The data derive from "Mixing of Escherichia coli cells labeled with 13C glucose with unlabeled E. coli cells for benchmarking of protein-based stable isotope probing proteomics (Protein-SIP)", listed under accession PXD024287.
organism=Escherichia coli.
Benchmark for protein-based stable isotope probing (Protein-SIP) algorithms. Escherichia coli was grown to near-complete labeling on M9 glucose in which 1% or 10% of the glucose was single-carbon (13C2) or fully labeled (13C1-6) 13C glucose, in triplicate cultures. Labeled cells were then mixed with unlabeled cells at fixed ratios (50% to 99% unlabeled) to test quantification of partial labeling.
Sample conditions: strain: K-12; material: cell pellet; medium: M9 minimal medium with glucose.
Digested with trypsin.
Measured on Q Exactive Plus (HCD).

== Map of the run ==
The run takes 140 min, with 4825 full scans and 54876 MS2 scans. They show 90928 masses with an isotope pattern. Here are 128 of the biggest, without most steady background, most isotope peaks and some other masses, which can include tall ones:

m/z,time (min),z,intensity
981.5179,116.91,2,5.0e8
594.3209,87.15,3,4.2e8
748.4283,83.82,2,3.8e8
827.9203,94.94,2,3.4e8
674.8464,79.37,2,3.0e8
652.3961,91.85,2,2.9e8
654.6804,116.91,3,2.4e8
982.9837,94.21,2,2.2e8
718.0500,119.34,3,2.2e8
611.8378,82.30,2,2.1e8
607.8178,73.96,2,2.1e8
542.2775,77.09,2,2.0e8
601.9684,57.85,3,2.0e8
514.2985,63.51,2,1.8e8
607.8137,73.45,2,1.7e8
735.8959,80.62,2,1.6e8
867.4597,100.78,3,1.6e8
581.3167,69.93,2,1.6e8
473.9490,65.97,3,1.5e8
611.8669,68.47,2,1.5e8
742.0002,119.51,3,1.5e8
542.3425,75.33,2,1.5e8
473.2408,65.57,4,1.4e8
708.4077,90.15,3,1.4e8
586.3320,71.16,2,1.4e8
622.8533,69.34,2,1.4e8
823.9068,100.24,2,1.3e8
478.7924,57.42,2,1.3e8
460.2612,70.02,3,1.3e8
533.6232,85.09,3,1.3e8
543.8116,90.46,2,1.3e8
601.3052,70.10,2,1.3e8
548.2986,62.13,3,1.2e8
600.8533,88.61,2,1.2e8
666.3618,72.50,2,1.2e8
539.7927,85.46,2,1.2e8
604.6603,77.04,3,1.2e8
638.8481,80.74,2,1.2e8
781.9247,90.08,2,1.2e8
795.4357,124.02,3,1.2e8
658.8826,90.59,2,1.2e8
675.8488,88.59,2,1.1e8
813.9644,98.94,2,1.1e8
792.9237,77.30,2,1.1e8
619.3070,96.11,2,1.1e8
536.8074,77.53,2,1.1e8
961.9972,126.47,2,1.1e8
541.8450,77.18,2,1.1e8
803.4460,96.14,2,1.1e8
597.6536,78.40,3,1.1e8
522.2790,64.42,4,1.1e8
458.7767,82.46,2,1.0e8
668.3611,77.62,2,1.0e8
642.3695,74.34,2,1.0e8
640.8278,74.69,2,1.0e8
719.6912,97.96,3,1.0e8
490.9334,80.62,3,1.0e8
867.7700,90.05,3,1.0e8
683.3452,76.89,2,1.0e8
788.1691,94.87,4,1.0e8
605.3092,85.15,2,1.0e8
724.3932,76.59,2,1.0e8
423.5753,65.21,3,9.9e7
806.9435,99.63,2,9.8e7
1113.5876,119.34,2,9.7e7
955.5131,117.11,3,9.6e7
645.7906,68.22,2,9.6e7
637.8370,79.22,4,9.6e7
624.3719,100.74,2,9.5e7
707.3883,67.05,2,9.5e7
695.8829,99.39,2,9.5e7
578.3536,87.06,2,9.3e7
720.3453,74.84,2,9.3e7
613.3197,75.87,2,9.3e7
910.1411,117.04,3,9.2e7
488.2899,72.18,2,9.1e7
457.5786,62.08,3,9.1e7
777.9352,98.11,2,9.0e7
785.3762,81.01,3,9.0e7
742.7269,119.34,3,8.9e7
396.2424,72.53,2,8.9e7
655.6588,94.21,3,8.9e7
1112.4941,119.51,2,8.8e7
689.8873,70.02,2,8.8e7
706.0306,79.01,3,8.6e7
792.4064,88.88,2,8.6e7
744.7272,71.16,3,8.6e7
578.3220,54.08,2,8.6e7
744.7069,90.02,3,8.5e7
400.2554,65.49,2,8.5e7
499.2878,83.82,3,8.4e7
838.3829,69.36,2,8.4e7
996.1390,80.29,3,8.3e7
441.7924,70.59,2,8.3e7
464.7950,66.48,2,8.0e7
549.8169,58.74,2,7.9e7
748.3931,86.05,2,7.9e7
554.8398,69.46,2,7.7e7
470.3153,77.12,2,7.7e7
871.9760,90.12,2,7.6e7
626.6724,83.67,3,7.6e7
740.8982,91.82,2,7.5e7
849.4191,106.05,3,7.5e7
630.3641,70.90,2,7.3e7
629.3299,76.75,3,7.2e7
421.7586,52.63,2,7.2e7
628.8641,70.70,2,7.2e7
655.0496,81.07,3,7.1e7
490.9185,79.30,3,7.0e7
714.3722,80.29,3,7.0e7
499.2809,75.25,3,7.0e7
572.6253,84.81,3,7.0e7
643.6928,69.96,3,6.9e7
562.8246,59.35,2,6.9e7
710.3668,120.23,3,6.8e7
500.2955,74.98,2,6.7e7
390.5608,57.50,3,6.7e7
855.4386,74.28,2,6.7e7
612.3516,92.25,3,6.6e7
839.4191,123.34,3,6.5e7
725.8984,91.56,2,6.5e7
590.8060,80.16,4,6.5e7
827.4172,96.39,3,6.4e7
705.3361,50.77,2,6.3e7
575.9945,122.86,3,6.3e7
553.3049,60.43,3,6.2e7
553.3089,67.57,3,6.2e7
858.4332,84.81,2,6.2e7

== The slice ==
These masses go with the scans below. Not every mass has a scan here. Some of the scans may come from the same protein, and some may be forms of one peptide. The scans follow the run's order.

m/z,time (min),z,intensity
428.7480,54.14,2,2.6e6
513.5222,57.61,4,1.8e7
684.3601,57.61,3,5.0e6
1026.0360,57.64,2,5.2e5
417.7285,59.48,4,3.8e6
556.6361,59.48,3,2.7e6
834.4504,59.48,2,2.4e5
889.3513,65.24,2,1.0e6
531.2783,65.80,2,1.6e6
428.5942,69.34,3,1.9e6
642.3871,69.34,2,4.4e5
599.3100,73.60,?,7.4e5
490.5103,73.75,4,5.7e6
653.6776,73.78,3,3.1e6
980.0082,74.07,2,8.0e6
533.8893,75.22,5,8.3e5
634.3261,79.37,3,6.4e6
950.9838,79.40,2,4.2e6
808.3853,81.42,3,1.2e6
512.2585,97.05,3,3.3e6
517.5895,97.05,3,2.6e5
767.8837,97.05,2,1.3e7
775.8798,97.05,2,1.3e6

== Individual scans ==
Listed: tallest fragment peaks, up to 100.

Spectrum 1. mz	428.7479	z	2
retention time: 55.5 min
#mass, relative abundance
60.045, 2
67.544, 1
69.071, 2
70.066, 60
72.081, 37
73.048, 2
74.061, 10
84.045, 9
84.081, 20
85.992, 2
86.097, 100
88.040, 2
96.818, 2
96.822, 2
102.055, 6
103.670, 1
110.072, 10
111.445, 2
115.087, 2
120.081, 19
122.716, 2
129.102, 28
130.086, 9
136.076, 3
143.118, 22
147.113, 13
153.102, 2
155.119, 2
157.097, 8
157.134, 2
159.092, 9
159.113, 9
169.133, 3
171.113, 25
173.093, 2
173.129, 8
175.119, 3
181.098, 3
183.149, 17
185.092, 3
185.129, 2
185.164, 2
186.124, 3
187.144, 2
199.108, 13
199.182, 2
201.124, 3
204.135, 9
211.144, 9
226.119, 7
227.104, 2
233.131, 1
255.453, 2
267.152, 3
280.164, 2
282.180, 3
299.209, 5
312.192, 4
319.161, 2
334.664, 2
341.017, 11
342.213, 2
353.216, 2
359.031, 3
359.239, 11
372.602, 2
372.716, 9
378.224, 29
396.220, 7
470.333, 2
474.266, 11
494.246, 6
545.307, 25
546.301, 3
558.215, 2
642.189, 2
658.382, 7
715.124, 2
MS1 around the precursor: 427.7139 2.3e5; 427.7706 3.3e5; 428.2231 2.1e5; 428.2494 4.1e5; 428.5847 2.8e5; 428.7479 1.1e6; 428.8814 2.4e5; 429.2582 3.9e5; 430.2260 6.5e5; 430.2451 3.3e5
Peak identities: immonium L/I at 86.097 | immonium P at 70.066 | y7(2+) at 378.224 | a2 at 171.113 | y5 at 545.307 | internal PI-CO at 183.149 | b2 at 199.108 | y4 at 474.266 | y3 at 359.239 | a1 at 74.061 | internal PI at 211.144 | y6 at 658.382 | b3 at 312.192 | b2-H2O at 181.098 | y1 at 175.119 | internal PIA at 282.180 | internal IA-CO at 157.134 | immonium D at 88.040 | y3-NH3 at 342.213 | internal IA at 185.129
Proposed sequence: TPIADLAR (confidence 99%)
From: 2-isopropylmalate synthase (leuA, P09151)

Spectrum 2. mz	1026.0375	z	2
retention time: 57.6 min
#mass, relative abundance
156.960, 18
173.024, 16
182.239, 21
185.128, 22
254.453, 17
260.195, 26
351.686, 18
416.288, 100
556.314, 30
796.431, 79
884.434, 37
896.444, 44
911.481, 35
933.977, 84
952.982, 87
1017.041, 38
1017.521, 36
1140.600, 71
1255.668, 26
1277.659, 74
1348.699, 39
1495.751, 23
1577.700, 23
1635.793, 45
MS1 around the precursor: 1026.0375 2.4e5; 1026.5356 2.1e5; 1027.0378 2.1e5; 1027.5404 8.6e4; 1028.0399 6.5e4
Peak identities: y4 at 416.288 | b20(2+) at 952.982 | y19(2+) at 933.977 | y7 at 796.431 | y12 at 1277.659 | y11 at 1140.600 | b17 at 1635.793 | b19(2+) at 896.444 | y13 at 1348.699 | precursor-H2O(2+) at 1017.041 | y18(2+) at 884.434 | precursor-NH3(2+) at 1017.521 | b10 at 911.481 | b7 at 556.314 | y2 at 260.195 | y14 at 1495.751 | b2 at 185.128
Proposed sequence: AIVGSGAFAHSSGIHQDGVLK (confidence 99%)
From: 2-isopropylmalate synthase (leuA, P09151)

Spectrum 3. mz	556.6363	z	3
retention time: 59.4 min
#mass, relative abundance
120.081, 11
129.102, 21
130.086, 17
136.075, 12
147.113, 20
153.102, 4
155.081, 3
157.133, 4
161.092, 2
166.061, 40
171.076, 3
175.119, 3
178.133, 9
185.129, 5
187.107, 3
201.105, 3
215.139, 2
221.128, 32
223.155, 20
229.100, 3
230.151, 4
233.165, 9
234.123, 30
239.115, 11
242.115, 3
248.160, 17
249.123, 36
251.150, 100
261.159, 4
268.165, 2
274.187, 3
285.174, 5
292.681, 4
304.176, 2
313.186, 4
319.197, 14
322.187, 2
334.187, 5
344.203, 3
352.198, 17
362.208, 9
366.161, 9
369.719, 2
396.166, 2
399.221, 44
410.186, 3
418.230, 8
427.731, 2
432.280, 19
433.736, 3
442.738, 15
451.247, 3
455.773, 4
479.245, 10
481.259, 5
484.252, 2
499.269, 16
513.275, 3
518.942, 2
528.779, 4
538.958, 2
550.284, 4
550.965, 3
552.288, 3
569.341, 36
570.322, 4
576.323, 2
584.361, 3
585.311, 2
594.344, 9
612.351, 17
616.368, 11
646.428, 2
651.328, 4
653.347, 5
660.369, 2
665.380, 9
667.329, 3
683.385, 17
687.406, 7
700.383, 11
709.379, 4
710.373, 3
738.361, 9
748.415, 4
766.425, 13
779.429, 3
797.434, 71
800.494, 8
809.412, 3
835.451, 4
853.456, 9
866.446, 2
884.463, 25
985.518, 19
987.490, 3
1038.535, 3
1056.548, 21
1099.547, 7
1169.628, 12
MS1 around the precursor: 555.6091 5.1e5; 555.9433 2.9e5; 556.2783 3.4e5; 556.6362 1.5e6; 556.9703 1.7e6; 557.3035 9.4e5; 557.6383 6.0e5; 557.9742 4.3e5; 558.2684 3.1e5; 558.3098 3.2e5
Peak identities: b2 at 251.150 | y7 at 797.434 | y7(2+) at 399.221 | internal TF at 249.123 | y5 at 569.341 | internal TF-CO at 221.128 | y8 at 884.463 | y10 at 1056.548 | y1-H2O at 129.102 | a2 at 223.155 | y1 at 147.113 | y4 at 432.280 | y9 at 985.518 | b3 at 352.198 | b6 at 683.385 | y1-NH3 at 130.086 | b5 at 612.351 | y2 at 248.160 | b4 at 499.269 | y8(2+) at 442.738 | y3 at 319.197 | b7-H2O at 766.425 | y11 at 1169.628 | immonium F at 120.081 | y6 at 700.383 | internal HT at 239.115 | internal PMHI at 479.245 | b6-H2O at 665.380 | internal FI-CO at 233.165 | internal TFI at 362.208 | b5-H2O at 594.344 | internal PMH at 366.161 | b8-H2O at 853.456 | b3-H2O at 334.187 | y5(2+) at 285.174 | internal IA at 185.129 | b4-H2O at 481.259 | internal PMHIAT at 651.328 | y2-H2O at 230.151 | b10(2+) at 550.284 | y13(2+) at 709.379 | y10(2+) at 528.779 | internal FI at 261.159 | internal IA-CO at 157.133 | internal PM-CO at 201.105 | precursor-NH3(3+) at 550.965 | y10-H2O at 1038.535 | y8-H2O(2+) at 433.736 | y7-H2O at 779.429 | internal PM at 229.100 | y14(3+) at 518.942 | internal HIA at 322.187 | y9-H2O(2+) at 484.252
Proposed sequence: IHTFIATSPMHIATK (confidence 99%)
From: 2-isopropylmalate synthase (leuA, P09151)

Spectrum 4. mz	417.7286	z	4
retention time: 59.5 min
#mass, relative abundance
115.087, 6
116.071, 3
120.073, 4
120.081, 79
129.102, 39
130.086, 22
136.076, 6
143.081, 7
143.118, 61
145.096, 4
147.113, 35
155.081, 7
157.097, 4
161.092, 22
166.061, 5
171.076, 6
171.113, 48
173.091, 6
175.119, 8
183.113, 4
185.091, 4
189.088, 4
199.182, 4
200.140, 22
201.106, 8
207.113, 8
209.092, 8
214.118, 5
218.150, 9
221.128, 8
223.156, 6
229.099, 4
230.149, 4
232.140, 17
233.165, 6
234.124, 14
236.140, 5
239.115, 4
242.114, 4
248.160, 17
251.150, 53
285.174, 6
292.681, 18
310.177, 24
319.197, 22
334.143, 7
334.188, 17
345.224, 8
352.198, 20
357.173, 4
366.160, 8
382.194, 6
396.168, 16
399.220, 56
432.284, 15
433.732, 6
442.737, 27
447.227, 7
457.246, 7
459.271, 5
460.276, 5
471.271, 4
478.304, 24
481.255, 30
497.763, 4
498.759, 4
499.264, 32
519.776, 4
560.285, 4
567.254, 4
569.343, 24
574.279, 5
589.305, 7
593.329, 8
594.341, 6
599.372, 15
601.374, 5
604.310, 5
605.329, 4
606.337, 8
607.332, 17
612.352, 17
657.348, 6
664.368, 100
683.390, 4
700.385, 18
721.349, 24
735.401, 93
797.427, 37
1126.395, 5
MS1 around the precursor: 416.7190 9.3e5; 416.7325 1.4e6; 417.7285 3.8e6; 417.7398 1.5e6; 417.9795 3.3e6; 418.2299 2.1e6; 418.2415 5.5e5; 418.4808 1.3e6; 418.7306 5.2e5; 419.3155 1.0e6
Same neutral mass as scan 3, at another charge and at about the same time. The peaks in common include that scan's y3, y4, y5, y5(2+), y6, y7, y7(2+) and y8(2+).
Peak identities: immonium F at 120.081 | y7(2+) at 399.220 | b2 at 251.150 | y1-H2O at 129.102 | y7 at 797.427 | y1 at 147.113 | b4 at 499.264 | b4-H2O at 481.255 | y8(2+) at 442.737 | y5 at 569.343 | y1-NH3 at 130.086 | internal TS-CO at 161.092 | y3 at 319.197 | b3 at 352.198 | y6 at 700.385 | b5 at 612.352 | b3-H2O at 334.188 | y2 at 248.160 | y4 at 432.284 | internal PM-CO at 201.106 | internal PMH at 366.160 | internal AT-H2O at 155.081 | b5-H2O at 594.341 | internal TS-H2O at 171.076 | y5(2+) at 285.174 | y8-H2O(2+) at 433.732 | a2 at 223.156 | internal AT at 173.091 | internal MHI at 382.194 | internal AT-CO at 145.096 | internal SP-CO at 157.097 | internal HT at 239.115 | internal SP at 185.091 | a4 at 471.271 | internal TS at 189.088 | b6 at 683.390 | y2-H2O at 230.149 | y10-H2O(2+) at 519.776 | internal PM at 229.099 | y2-NH3(2+) at 116.071
Proposed sequence: IHTFIATSPMHIATK (confidence 99%)
From: 2-isopropylmalate synthase (leuA, P09151)
Probably co-isolated: VAADFLAK, charge 2, m/z 417.74; its peaks: b2 at 171.113 | y2 at 218.150 | y4 at 478.304 | y5 at 593.329 | y6 at 664.368 | y7 at 735.401

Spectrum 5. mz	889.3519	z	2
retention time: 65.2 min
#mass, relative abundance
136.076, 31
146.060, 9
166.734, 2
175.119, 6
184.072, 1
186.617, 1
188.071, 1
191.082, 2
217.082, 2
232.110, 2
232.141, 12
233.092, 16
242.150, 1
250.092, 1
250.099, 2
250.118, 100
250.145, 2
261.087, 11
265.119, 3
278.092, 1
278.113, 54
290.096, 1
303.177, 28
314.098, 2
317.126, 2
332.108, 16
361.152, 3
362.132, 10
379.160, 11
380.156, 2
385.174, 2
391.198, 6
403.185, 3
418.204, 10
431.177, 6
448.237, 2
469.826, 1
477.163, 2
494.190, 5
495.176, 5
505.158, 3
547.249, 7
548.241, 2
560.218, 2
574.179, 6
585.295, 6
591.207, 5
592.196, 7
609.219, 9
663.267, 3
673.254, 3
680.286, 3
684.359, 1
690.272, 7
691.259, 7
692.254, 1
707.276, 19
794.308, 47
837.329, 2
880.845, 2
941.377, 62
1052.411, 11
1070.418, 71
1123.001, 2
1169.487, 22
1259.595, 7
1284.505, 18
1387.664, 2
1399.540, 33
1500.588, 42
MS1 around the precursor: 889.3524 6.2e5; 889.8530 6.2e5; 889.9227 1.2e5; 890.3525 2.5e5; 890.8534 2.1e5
Peak identities: a2 at 250.118 | y9 at 1070.418 | y8 at 941.377 | b2 at 278.113 | y7 at 794.308 | y13 at 1500.588 | y12 at 1399.540 | immonium Y at 136.076 | y3 at 303.177 | y10 at 1169.487 | y6 at 707.276 | y11 at 1284.505 | internal TDD at 332.108 | y2 at 232.141 | b3 at 379.160 | b2-NH3 at 261.087 | y9-H2O at 1052.411 | y4 at 418.204 | b3-NH3 at 362.132 | b5 at 609.219 | b6-NH3 at 691.259 | y5 at 547.249 | b6-H2O at 690.272 | y1 at 175.119 | internal TDDV at 431.177 | b4 at 494.190 | b5-H2O at 591.207 | internal YT at 265.119 | b3-H2O at 361.152 | b4-NH3 at 477.163 | internal TDD-H2O at 314.098 | precursor-NH3(2+) at 880.845 | internal TD at 217.082 | b7 at 837.329
Proposed sequence: NYTDDVEFSC[+57.0215]EDAGR (confidence 99%)
From: 2-isopropylmalate synthase (leuA, P09151)
Probably co-isolated: NYLQNQEGFVHIC[+57.0215]R, charge 2, m/z 889.43; its peaks: b3 at 391.198 | y4 at 585.295 | y5 at 684.359 | y10 at 1259.595

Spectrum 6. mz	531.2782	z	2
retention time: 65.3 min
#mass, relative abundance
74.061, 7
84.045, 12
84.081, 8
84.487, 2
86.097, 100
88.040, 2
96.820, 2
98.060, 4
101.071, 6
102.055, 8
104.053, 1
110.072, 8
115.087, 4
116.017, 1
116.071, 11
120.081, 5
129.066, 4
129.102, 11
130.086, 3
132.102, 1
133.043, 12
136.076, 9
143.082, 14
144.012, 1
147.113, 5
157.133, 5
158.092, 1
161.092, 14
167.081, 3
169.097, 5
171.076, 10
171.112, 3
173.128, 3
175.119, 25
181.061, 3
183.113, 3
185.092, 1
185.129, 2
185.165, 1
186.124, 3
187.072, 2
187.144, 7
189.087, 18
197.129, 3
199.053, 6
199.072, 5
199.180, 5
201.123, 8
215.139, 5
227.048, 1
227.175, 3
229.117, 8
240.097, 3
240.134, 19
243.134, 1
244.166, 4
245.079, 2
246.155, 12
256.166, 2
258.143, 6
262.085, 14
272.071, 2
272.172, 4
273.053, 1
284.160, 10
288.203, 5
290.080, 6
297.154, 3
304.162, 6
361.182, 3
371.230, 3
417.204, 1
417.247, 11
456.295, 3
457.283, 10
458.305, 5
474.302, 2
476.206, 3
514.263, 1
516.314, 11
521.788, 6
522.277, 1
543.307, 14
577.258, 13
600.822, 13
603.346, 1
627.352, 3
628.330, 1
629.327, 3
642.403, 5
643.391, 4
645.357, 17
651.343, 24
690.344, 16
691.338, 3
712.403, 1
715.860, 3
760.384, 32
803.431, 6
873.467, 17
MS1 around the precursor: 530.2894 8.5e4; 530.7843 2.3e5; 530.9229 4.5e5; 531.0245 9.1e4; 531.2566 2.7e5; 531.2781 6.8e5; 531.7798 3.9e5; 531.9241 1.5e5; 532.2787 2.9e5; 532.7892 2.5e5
Peak identities: immonium L/I at 86.097 | y6 at 760.384 | y1 at 175.119 | b2 at 189.087 | y7 at 873.467 | y5 at 645.357 | a2 at 161.092 | immonium E-H2O at 84.045 | y4 at 516.314 | y3 at 417.247 | b3-H2O at 284.160 | b2-H2O at 171.076 | immonium E at 102.055 | immonium T at 74.061 | y2 at 304.162 | y5-H2O at 627.352 | immonium D at 88.040 | y1-NH3 at 158.092 | precursor-H2O(2+) at 522.277 | y5-NH3 at 628.330
Proposed sequence: STLDEVIER (confidence 99%)
From: 2-isopropylmalate synthase (leuA, P09151)

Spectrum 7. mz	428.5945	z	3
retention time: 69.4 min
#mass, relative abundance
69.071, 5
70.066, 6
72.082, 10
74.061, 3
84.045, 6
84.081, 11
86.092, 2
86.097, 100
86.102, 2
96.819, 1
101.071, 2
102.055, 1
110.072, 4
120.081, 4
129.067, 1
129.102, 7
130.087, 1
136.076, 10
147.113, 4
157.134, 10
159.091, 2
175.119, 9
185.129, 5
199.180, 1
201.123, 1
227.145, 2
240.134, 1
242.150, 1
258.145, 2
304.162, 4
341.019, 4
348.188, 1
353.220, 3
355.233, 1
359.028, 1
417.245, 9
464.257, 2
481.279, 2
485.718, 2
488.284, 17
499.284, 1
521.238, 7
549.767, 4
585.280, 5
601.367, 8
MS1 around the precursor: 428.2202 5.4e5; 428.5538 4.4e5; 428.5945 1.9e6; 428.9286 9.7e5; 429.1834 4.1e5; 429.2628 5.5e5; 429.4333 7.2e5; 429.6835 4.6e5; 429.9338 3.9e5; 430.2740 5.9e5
Peak identities: immonium L/I at 86.097 | y4 at 488.284 | immonium K-NH3 at 84.081 | internal IA-CO at 157.134 | y1 at 175.119 | y3 at 417.245 | y5 at 601.367 | immonium E-H2O at 84.045 | internal IA at 185.129 | y2 at 304.162 | b3-H2O at 353.220 | b2 at 258.145 | immonium Q at 101.071 | b4-H2O at 481.279 | a1 at 102.055 | b2-H2O at 240.134 | internal LQ at 242.150 | internal LQI at 355.233 | b4 at 499.284
Proposed sequence: EKLQIALALER (confidence 99%)
From: 2-isopropylmalate synthase (leuA, P09151)

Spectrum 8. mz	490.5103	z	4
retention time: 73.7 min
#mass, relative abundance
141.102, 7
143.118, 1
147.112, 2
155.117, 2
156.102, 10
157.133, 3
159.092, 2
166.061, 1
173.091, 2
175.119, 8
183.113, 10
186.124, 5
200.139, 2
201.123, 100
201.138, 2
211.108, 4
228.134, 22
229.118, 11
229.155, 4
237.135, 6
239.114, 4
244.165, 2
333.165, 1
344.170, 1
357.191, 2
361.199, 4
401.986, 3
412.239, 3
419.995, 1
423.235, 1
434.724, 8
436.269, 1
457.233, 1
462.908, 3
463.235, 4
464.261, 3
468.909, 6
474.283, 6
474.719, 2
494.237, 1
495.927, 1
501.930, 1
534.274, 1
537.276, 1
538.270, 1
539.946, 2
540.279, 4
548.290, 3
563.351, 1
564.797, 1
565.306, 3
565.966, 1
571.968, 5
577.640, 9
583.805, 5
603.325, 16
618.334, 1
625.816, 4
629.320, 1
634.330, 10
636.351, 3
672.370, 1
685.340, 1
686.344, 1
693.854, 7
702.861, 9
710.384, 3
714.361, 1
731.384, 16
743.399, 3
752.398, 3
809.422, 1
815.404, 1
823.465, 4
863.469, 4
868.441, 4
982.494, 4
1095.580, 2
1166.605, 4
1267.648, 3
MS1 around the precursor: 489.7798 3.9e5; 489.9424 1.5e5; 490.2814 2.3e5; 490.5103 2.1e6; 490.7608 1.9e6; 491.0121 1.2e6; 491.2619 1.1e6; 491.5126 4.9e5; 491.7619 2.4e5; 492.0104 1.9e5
Peak identities: a2 at 201.123 | internal LN at 228.134 | y5 at 731.384 | y4 at 603.325 | b2 at 229.118 | y10(2+) at 634.330 | y14(3+) at 577.640 | y11(2+) at 702.861 | y1 at 175.119 | y6(2+) at 434.724 | y11-H2O(2+) at 693.854 | y11(3+) at 468.909 | y3 at 474.283 | internal VH at 237.135 | y9(2+) at 583.805 | y7 at 982.494 | y6 at 868.441 | y10-NH3(2+) at 625.816 | internal HT at 239.114 | y9 at 1166.605 | y2 at 361.199 | y13(3+) M+1 at 540.279 | b2-H2O at 211.108 | y10 at 1267.648 | internal LNVH at 464.261 | y12(2+) at 752.398 | y8(2+) at 548.290 | y13(3+) at 539.946 | y5-H2O(2+) at 357.191 | internal LN-CO at 200.139 | y8 at 1095.580 | internal TA at 173.091 | immonium W at 159.092 | y2-NH3 at 344.170 | y5-NH3 at 714.361 | internal HTAI at 423.235 | y12(3+) at 501.930 | y13(2+) at 809.422
Proposed sequence: DILNVHTAINHQEIWR (confidence 99%)
From: 2-isopropylmalate synthase (leuA, P09151)

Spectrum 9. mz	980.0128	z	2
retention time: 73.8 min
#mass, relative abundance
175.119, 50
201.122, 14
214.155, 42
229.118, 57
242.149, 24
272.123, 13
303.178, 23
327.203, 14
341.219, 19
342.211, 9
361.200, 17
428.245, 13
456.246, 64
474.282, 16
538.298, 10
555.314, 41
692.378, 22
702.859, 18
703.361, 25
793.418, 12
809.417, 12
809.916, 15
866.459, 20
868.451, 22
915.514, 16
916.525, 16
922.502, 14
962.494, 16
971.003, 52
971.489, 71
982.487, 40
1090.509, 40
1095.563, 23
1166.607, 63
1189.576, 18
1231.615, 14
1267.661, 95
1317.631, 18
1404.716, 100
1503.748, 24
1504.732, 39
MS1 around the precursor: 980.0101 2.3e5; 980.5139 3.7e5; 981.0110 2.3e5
The same neutral mass as scan 8, in a different charge state and at about the same time. The peaks in common include scan 8's y3, y6, y7, y8, y9, y10, y11(2+) and y13(2+).
Peak identities: y11 at 1404.716 | y10 at 1267.661 | precursor-NH3(2+) at 971.489 | b4 at 456.246 | y9 at 1166.607 | b2 at 229.118 | precursor-H2O(2+) at 971.003 | y1 at 175.119 | b5 at 555.314 | y7 at 982.487 | y11(2+) M+1 at 703.361 | y8 at 1095.563 | b6 at 692.378 | y6 at 868.451 | internal ILN at 341.219 | y11(2+) at 702.859 | y2 at 361.200 | y3 at 474.282 | y13(2+) M+1 at 809.916 | a2 at 201.122 | y15(2+) at 922.502 | internal LNV at 327.203 | b7 at 793.418 | y13(2+) at 809.417
Proposed sequence: DILNVHTAINHQEIWR (confidence 99%)
From: 2-isopropylmalate synthase (leuA, P09151)

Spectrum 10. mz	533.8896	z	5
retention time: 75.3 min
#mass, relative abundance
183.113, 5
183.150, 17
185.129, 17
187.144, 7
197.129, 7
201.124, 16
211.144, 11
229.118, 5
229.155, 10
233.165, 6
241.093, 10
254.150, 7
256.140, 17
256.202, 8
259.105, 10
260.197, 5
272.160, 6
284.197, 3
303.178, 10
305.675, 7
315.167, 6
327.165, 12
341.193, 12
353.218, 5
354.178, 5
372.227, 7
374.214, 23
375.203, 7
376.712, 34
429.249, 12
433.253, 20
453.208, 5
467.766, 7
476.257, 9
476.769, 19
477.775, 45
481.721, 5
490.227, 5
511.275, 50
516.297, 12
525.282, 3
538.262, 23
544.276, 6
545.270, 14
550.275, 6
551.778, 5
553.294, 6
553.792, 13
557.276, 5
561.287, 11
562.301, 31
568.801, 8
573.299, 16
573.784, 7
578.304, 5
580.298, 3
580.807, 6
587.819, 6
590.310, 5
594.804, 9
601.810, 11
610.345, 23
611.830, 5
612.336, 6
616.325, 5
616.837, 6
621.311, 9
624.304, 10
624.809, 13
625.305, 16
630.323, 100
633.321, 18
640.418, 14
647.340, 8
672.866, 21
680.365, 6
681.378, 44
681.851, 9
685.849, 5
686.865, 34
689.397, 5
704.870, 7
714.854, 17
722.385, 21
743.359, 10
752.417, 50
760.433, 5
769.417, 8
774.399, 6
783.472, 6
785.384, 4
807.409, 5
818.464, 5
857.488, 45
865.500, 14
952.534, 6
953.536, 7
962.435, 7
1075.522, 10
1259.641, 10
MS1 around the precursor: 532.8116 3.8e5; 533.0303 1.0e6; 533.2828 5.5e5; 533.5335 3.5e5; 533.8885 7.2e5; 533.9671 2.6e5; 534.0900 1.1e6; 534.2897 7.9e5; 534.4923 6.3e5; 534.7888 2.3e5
Peak identities: b12(2+) at 630.323 | y5 at 511.275 | y8 at 752.417 | y7 at 681.378 | y8(2+) at 376.712 | b13(2+) at 686.865 | y12(2+) at 562.301 | y4 at 374.214 | y6 at 610.345 | b14(2+) at 722.385 | y9(2+) at 433.253 | y10(2+) at 476.769 | b2 at 185.129 | y5(2+) at 256.140 | internal IS at 201.124 | b10(2+) at 545.270 | y9 at 865.500 | y12-NH3(2+) at 553.792 | y7(2+) at 341.193 | b11(2+) at 601.810 | internal GNS at 259.105 | internal GNS-H2O at 241.093 | y3 at 303.178 | b12 at 1259.641 | b12-H2O(2+) at 621.311 | internal SLA-H2O at 254.150 | y6(2+) at 305.675 | y12(3+) at 375.203 | y10 M+1 at 953.536 | y10-H2O(2+) at 467.766 | y10 at 952.534 | y12-H2O(2+) at 553.294 | y13(2+) M+1 at 612.336 | internal NSL at 315.167 | internal SLA at 272.160 | internal IS-H2O at 183.113 | y13(2+) at 611.830 | internal DL at 229.118 | internal LGL at 284.197 | y11-NH3(2+) at 525.282
Proposed sequence: AIISVHTHDDLGLAVGNSLAAVHAGAR (confidence 98%)
From: 2-isopropylmalate synthase (leuA, P09151)

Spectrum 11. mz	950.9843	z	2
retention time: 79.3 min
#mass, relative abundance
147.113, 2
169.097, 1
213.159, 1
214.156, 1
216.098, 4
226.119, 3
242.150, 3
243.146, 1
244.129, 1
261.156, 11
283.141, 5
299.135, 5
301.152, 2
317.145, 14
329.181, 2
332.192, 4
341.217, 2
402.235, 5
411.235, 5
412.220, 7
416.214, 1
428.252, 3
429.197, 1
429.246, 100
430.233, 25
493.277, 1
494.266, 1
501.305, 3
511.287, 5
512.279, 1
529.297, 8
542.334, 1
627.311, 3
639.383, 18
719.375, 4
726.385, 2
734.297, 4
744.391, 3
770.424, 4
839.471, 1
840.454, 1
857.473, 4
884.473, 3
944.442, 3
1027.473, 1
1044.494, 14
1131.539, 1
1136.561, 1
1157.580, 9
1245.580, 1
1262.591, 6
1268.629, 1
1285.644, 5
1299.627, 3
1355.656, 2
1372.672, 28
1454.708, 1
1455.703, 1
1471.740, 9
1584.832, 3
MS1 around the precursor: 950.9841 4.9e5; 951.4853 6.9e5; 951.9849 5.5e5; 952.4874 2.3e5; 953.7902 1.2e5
Peak identities: y4 at 429.246 | y12 at 1372.672 | b4 at 430.233 | y6 at 639.383 | y9 at 1044.494 | b3 at 317.145 | y2 at 261.156 | y13 at 1471.740 | y10 at 1157.580 | b5 at 529.297 | b4-H2O at 412.220 | b11 at 1262.591 | a4 at 402.235 | internal PAN at 283.141 | b3-H2O at 299.135 | y4-H2O at 411.235 | b5-H2O at 511.287 | y11 at 1285.644 | internal SQ at 216.098 | b8 at 857.473 | y3 at 332.192 | y7 at 770.424 | internal SQLV at 428.252 | internal QL at 242.150 | y8 at 884.473 | y14 at 1584.832 | b7 at 744.391 | a5 at 501.305 | y1 at 147.113 | b7-H2O at 726.385 | y12-NH3 at 1355.656 | internal SQL at 329.181 | internal QLV at 341.217 | internal PIPAN at 493.277 | b5-NH3 at 512.279 | y2-NH3 at 244.129 | y9-NH3 at 1027.473 | y11-NH3 at 1268.629 | b13-NH3 at 1455.703 | y2-H2O at 243.146 | b13-H2O at 1454.708 | internal QL-CO at 214.156 | b8-H2O at 839.471 | internal LV at 213.159 | b10 at 1131.539 | internal PA at 169.097 | y5 at 542.334 | b8-NH3 at 840.454
Proposed sequence: TSQLVSQIC[+57.0215]NMPIPANK (confidence 99%)
From: 2-isopropylmalate synthase (leuA, P09151)

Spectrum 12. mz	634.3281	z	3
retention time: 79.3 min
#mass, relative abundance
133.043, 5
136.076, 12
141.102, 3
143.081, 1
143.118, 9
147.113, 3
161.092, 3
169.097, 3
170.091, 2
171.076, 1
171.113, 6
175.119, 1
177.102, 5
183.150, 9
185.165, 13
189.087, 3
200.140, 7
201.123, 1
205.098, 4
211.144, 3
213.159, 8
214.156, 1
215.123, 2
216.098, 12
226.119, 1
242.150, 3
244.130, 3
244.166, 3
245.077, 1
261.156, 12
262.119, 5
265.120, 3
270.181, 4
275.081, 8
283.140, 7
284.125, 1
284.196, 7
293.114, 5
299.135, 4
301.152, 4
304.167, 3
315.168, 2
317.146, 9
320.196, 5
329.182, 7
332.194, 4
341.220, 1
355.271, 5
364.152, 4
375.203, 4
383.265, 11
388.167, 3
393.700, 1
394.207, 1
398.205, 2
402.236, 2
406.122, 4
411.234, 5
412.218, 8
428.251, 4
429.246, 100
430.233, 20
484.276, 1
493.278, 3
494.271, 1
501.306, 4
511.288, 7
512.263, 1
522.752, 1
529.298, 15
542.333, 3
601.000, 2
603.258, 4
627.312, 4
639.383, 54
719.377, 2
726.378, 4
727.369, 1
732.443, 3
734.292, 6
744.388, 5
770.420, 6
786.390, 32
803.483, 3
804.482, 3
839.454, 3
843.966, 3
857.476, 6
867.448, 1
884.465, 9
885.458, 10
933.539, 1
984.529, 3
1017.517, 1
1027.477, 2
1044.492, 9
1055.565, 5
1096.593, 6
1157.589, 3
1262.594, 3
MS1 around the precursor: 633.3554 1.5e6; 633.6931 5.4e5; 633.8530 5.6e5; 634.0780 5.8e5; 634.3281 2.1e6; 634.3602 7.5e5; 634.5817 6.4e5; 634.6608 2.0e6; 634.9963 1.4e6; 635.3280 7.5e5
Same neutral mass as scan 11, at another charge and at about the same time. Recurring here: scan 11's y3, y4, y5, y6, y7, y8, y9 and y10.
Peak identities: y4 at 429.246 | y6 at 639.383 | b4 at 430.233 | b5 at 529.298 | internal LV-CO at 185.165 | internal SQ at 216.098 | y2 at 261.156 | y8 at 884.465 | y9 at 1044.492 | internal PI-CO at 183.150 | b3 at 317.146 | internal LV at 213.159 | b4-H2O at 412.218 | internal C[+57.0215]N at 275.081 | internal PAN at 283.140 | internal SQL at 329.182 | b5-H2O at 511.288 | y7 at 770.420 | b8 at 857.476 | b7 at 744.388 | y4-H2O at 411.234 | immonium C(cam) at 133.043 | y6(2+) at 320.196 | b3-H2O at 299.135 | b7-H2O at 726.378 | y3 at 332.194 | internal SQLV at 428.251 | a5 at 501.306 | internal C[+57.0215]NM at 406.122 | internal PI at 211.144 | y1 at 147.113 | y5 at 542.333 | internal PIPAN at 493.278 | y10 at 1157.589 | internal PA at 169.097 | b8-H2O at 839.454 | y2-NH3 at 244.130 | internal QL at 242.150 | b2 at 189.087 | internal IC[+57.0215]N at 388.167 | a2 at 161.092 | internal PA-CO at 141.102 | b11 at 1262.594 | y3-NH3 at 315.168 | y4(2+) at 215.123 | y9-NH3 at 1027.477 | a4 at 402.236 | b9 at 1017.517 | internal QLV at 341.220 | b7-NH3 at 727.369 | y8-NH3 at 867.448 | internal QL-CO at 214.156 | b2-H2O at 171.076 | b5-NH3 at 512.263 | y9(2+) at 522.752
Proposed sequence: TSQLVSQIC[+57.0215]NMPIPANK (confidence 99%)
From: 2-isopropylmalate synthase (leuA, P09151)

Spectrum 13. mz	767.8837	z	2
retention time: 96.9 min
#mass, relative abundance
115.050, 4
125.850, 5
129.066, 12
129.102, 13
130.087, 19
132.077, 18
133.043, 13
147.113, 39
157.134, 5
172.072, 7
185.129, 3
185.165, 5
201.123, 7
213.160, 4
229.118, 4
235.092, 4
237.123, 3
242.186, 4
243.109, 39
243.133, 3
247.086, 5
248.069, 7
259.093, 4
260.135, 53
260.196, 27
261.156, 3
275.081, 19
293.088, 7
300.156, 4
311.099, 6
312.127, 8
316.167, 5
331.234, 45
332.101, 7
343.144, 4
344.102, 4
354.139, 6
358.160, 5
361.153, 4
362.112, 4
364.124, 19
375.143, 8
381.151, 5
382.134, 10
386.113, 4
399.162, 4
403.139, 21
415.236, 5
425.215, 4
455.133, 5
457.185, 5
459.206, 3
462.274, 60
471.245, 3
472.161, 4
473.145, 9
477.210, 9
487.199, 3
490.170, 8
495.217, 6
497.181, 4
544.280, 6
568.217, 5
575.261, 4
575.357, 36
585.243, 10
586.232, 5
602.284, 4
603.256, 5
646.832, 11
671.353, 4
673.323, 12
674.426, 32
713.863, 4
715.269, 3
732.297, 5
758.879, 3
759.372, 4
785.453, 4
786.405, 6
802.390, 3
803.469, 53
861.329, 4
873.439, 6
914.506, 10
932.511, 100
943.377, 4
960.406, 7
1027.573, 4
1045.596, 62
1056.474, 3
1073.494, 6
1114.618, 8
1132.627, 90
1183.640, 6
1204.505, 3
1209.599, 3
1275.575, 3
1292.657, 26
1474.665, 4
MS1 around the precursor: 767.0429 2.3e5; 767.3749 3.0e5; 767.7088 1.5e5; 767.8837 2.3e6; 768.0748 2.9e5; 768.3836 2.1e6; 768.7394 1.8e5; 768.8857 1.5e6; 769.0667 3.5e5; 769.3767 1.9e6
Peak identities: y8 at 932.511 | y10 at 1132.627 | y9 at 1045.596 | y4 at 462.274 | y7 at 803.469 | y3 at 331.234 | b3 at 243.109 | y1 at 147.113 | y5 at 575.357 | y6 at 674.426 | y2 at 260.196 | y11 at 1292.657 | b4 at 403.139 | internal NC[+57.0215] at 275.081 | y1-NH3 at 130.087 | immonium C(cam) at 133.043 | y1-H2O at 129.102 | b2 at 129.066 | y11(2+) at 646.832 | b6-H2O at 585.243 | y8-H2O at 914.506 | b5-NH3 at 473.145 | a4 at 375.143 | b5 at 490.170 | y10-H2O at 1114.618 | internal C[+57.0215]S at 248.069 | internal GNC[+57.0215] at 332.101 | internal GN at 172.072 | internal SL at 201.123 | b9 at 960.406 | b10 at 1073.494 | b6 at 603.256 | internal EEV at 358.160 | internal IMA at 316.167 | b6-NH3 at 586.232 | internal AI-CO at 157.134 | internal VI-CO at 185.165 | internal NC[+57.0215]-CO at 247.086 | b7 at 732.297 | internal VIMA at 415.236 | internal C[+57.0215]SL-H2O at 343.144 | internal NC[+57.0215]S-H2O at 344.102 | b5-H2O at 472.161 | internal VI at 213.160 | internal NC[+57.0215]S at 362.112 | precursor-NH3(2+) at 759.372 | a6 at 575.261 | y7-H2O at 785.453 | internal EV at 229.118 | internal EE at 259.093 | internal C[+57.0215]SL at 361.153 | b9-NH3 at 943.377 | y2-H2O at 242.186 | b4-NH3 at 386.113 | b12 at 1275.575 | precursor-H2O(2+) at 758.879 | b10-NH3 at 1056.474 | internal LE at 243.133 | b7-NH3 at 715.269 | internal SLEE at 459.206 | internal AI at 185.129 | internal LEEV at 471.245
Proposed sequence: AGNC[+57.0215]SLEEVIMAIK (confidence 99%)
From: 2-isopropylmalate synthase (leuA, P09151)

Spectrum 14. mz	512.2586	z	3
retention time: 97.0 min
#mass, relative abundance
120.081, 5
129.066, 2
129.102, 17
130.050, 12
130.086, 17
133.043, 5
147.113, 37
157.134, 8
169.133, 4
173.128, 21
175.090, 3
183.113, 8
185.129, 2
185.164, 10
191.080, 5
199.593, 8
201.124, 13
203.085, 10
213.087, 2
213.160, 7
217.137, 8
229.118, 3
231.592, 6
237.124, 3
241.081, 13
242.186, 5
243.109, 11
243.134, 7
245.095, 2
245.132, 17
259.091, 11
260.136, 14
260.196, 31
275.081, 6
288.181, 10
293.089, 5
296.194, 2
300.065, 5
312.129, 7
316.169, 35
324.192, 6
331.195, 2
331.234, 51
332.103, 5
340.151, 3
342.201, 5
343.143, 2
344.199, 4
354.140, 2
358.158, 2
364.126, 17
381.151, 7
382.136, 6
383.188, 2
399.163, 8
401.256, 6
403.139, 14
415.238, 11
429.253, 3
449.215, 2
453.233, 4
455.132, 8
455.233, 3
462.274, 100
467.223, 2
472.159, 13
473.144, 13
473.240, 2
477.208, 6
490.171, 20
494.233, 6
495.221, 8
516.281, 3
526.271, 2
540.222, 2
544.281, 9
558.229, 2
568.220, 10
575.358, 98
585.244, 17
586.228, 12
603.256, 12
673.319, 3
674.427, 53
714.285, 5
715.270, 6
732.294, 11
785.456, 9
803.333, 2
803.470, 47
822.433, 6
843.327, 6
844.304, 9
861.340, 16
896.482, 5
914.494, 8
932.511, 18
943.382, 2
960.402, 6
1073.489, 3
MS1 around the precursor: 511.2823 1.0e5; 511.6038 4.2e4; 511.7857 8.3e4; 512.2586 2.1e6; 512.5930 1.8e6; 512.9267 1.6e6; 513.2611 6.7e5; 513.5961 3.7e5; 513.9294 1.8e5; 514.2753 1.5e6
Same neutral mass as scan 13, in a different charge state and at about the same time. The peaks in common include scan 13's y1, y2, y3, y4, y5, y6, y7 and y8.
Peak identities: y4 at 462.274 | y5 at 575.358 | y6 at 674.427 | y3 at 331.234 | y7 at 803.470 | y1 at 147.113 | internal IMA at 316.169 | y2 at 260.196 | internal SL-CO at 173.128 | b5 at 490.171 | y8 at 932.511 | y1-NH3 at 130.086 | internal IM at 245.132 | y1-H2O at 129.102 | b6-H2O at 585.244 | b8 at 861.340 | b4 at 403.139 | internal EE-H2O at 241.081 | b5-NH3 at 473.144 | internal SL at 201.124 | b5-H2O at 472.159 | b6 at 603.256 | b6-NH3 at 586.228 | internal EE at 259.091 | b3 at 243.109 | internal VIMA at 415.238 | b7 at 732.294 | internal VI-CO at 185.164 | internal MA at 203.085 | y5(2+) at 288.181 | y7-H2O at 785.456 | internal AI-CO at 157.134 | internal IM-CO at 217.137 | internal SL-H2O at 183.113 | y8-H2O at 914.494 | internal LE at 243.134 | internal VI at 213.160 | internal EVI-H2O at 324.192 | internal NC[+57.0215] at 275.081 | b7-NH3 at 715.270 | b8-H2O at 843.327 | b9 at 960.402 | internal EVI at 342.201 | b7-H2O at 714.285 | immonium C(cam) at 133.043 | y2-H2O at 242.186 | internal GNC[+57.0215] at 332.103 | internal VIM at 344.199 | internal EEV-H2O at 340.151 | internal IMAI at 429.253 | internal EV at 229.118 | internal MA-CO at 175.090 | b10 at 1073.489 | b2 at 129.066 | internal EVIM at 473.240 | internal AI at 185.129 | internal EEV at 358.158 | b9-NH3 at 943.382
Proposed sequence: AGNC[+57.0215]SLEEVIMAIK (confidence 99%)
From: 2-isopropylmalate synthase (leuA, P09151)

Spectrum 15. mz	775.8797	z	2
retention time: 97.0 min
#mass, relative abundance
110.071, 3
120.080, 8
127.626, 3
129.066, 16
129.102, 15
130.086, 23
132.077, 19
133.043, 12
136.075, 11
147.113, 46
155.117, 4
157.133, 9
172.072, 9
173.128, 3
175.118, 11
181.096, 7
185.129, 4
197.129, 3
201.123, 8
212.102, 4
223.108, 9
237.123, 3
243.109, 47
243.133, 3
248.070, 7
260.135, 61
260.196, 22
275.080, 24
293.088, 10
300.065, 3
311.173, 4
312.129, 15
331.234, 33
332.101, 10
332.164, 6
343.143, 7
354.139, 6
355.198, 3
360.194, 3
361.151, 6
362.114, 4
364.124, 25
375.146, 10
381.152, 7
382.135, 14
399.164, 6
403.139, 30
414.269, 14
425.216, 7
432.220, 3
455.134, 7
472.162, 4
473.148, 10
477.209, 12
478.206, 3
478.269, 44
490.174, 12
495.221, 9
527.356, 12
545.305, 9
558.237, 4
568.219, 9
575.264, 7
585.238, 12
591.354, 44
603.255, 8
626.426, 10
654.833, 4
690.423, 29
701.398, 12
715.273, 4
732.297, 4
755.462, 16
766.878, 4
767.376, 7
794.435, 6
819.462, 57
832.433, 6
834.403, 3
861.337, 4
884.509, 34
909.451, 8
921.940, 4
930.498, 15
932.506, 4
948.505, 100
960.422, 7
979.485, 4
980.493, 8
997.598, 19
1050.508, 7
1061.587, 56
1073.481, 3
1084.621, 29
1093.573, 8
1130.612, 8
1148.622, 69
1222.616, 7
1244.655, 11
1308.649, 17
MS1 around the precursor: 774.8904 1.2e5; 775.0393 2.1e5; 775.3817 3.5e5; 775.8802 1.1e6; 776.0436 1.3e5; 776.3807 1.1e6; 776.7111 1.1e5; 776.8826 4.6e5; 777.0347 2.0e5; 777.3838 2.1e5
Compared with scan 14, this peptide measures about 15.99 Da heavier. Recurring here: that scan's b5, b6, b7, b8, b10, y1, y2 and y3. Shifted by that mass: scan 14's y4 to 478.269, y5 to 591.354, y6 to 690.423, y7 to 819.462, y8 to 948.505.
Peak identities: y8 at 948.505 | y10 at 1148.622 | y7 at 819.462 | y9 at 1061.587 | b3 at 243.109 | y1 at 147.113 | y4 at 478.269 | y5 at 591.354 | y8-CH4SO at 884.509 | y3 at 331.234 | b4 at 403.139 | y6 at 690.423 | y10-CH4SO at 1084.621 | internal NC[+57.0215] at 275.080 | y1-NH3 at 130.086 | y2 at 260.196 | y9-CH4SO at 997.598 | y11 at 1308.649 | y7-CH4SO at 755.462 | b2 at 129.066 | y1-H2O at 129.102 | y8-H2O at 930.498 | y4-CH4SO at 414.269 | y5-CH4SO at 527.356 | b5 at 490.174 | b6-H2O at 585.238 | immonium C(cam) at 133.043 | y11-CH4SO at 1244.655 | internal GNC[+57.0215] at 332.101 | b5-NH3 at 473.148 | y6-CH4SO at 626.426 | a4 at 375.146 | internal GN at 172.072 | internal AI-CO at 157.133 | internal SL at 201.123 | b6 at 603.255 | y10-H2O at 1130.612 | internal C[+57.0215]S at 248.070 | precursor-NH3(2+) at 767.376 | internal C[+57.0215]SL-H2O at 343.143 | internal IM[+15.9949]A at 332.164 | internal C[+57.0215]SL at 361.151 | internal NC[+57.0215]S at 362.114 | precursor-H2O(2+) at 766.878 | b8 at 861.337 | b7-NH3 at 715.273 | b5-H2O at 472.162 | b7 at 732.297 | y11(2+) at 654.833 | internal AI at 185.129 | internal SL-CO at 173.128 | internal VIM[+15.9949] at 360.194 | b10 at 1073.481 | internal LE at 243.133
Proposed sequence: AGNC[+57.0215]SLEEVIM[+15.9949]AIK (confidence 99%)
From: 2-isopropylmalate synthase (leuA, P09151)

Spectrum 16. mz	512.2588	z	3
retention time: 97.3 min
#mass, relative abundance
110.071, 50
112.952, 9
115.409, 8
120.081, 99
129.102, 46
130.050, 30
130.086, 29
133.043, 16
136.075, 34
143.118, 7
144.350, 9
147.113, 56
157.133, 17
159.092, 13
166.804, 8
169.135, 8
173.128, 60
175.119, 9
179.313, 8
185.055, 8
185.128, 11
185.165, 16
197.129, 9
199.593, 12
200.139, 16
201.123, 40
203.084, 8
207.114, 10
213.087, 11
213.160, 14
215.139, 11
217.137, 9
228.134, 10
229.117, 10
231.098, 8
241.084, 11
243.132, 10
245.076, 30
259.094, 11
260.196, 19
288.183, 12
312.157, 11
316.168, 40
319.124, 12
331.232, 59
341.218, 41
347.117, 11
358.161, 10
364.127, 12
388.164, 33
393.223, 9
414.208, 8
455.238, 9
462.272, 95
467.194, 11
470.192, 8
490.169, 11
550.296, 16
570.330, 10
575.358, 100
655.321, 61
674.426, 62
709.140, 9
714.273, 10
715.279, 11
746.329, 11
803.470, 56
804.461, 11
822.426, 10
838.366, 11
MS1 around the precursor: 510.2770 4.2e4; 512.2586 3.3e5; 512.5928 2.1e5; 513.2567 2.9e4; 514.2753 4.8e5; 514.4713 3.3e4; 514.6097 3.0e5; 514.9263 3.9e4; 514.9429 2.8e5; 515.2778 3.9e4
The same precursor as scan 14 and at about the same time. The peaks in common include scan 14's y1, y2, y3, y4, y5, y5(2+), y6 and y7.
Peak identities: y5 at 575.358 | y4 at 462.272 | y6 at 674.426 | y3 at 331.232 | y1 at 147.113 | y7 at 803.470 | y1-H2O at 129.102 | internal IMA at 316.168 | y1-NH3 at 130.086 | y2 at 260.196 | immonium C(cam) at 133.043 | y5(2+) at 288.183 | b7-NH3 at 715.279 | b5 at 490.169 | internal EEV at 358.161
Proposed sequence: AGNC[+57.0215]SLEEVIMAIK (confidence 99%)
From: 2-isopropylmalate synthase (leuA, P09151)

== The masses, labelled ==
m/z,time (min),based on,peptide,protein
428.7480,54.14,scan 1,TPIADLAR,leuA
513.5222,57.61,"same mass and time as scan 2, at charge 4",AIVGSGAFAHSSGIHQDGVLK,leuA
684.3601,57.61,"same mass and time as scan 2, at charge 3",AIVGSGAFAHSSGIHQDGVLK,leuA
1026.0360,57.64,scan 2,AIVGSGAFAHSSGIHQDGVLK,leuA
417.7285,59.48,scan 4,IHTFIATSPMHIATK,leuA
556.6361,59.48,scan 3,IHTFIATSPMHIATK,leuA
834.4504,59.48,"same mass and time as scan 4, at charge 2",IHTFIATSPMHIATK,leuA
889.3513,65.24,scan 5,NYTDDVEFSC[+57.0215]EDAGR,leuA
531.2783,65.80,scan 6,STLDEVIER,leuA
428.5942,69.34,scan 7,EKLQIALALER,leuA
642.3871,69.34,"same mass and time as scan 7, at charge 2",EKLQIALALER,leuA
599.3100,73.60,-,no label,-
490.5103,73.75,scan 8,DILNVHTAINHQEIWR,leuA
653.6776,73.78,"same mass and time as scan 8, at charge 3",DILNVHTAINHQEIWR,leuA
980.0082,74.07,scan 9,DILNVHTAINHQEIWR,leuA
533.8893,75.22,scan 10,AIISVHTHDDLGLAVGNSLAAVHAGAR,leuA
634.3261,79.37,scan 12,TSQLVSQIC[+57.0215]NMPIPANK,leuA
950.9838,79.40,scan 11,TSQLVSQIC[+57.0215]NMPIPANK,leuA
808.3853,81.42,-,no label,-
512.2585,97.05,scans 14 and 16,AGNC[+57.0215]SLEEVIMAIK,leuA
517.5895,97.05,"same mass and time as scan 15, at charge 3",AGNC[+57.0215]SLEEVIM[+15.9949]AIK,leuA
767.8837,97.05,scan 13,AGNC[+57.0215]SLEEVIMAIK,leuA
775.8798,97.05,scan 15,AGNC[+57.0215]SLEEVIM[+15.9949]AIK,leuA

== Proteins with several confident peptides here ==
- Scans 1, 2, 3, 4, 5, 6, 7, 8, 9, 10, 11, 12, 13, 14, 15 and 16: 10 peptides of 2-isopropylmalate synthase (leuA, P09151). These scans cover residues 27-37, 96-110, 113-121, 131-153, 197-223, 236-249 and 253-306 of its 523 residues.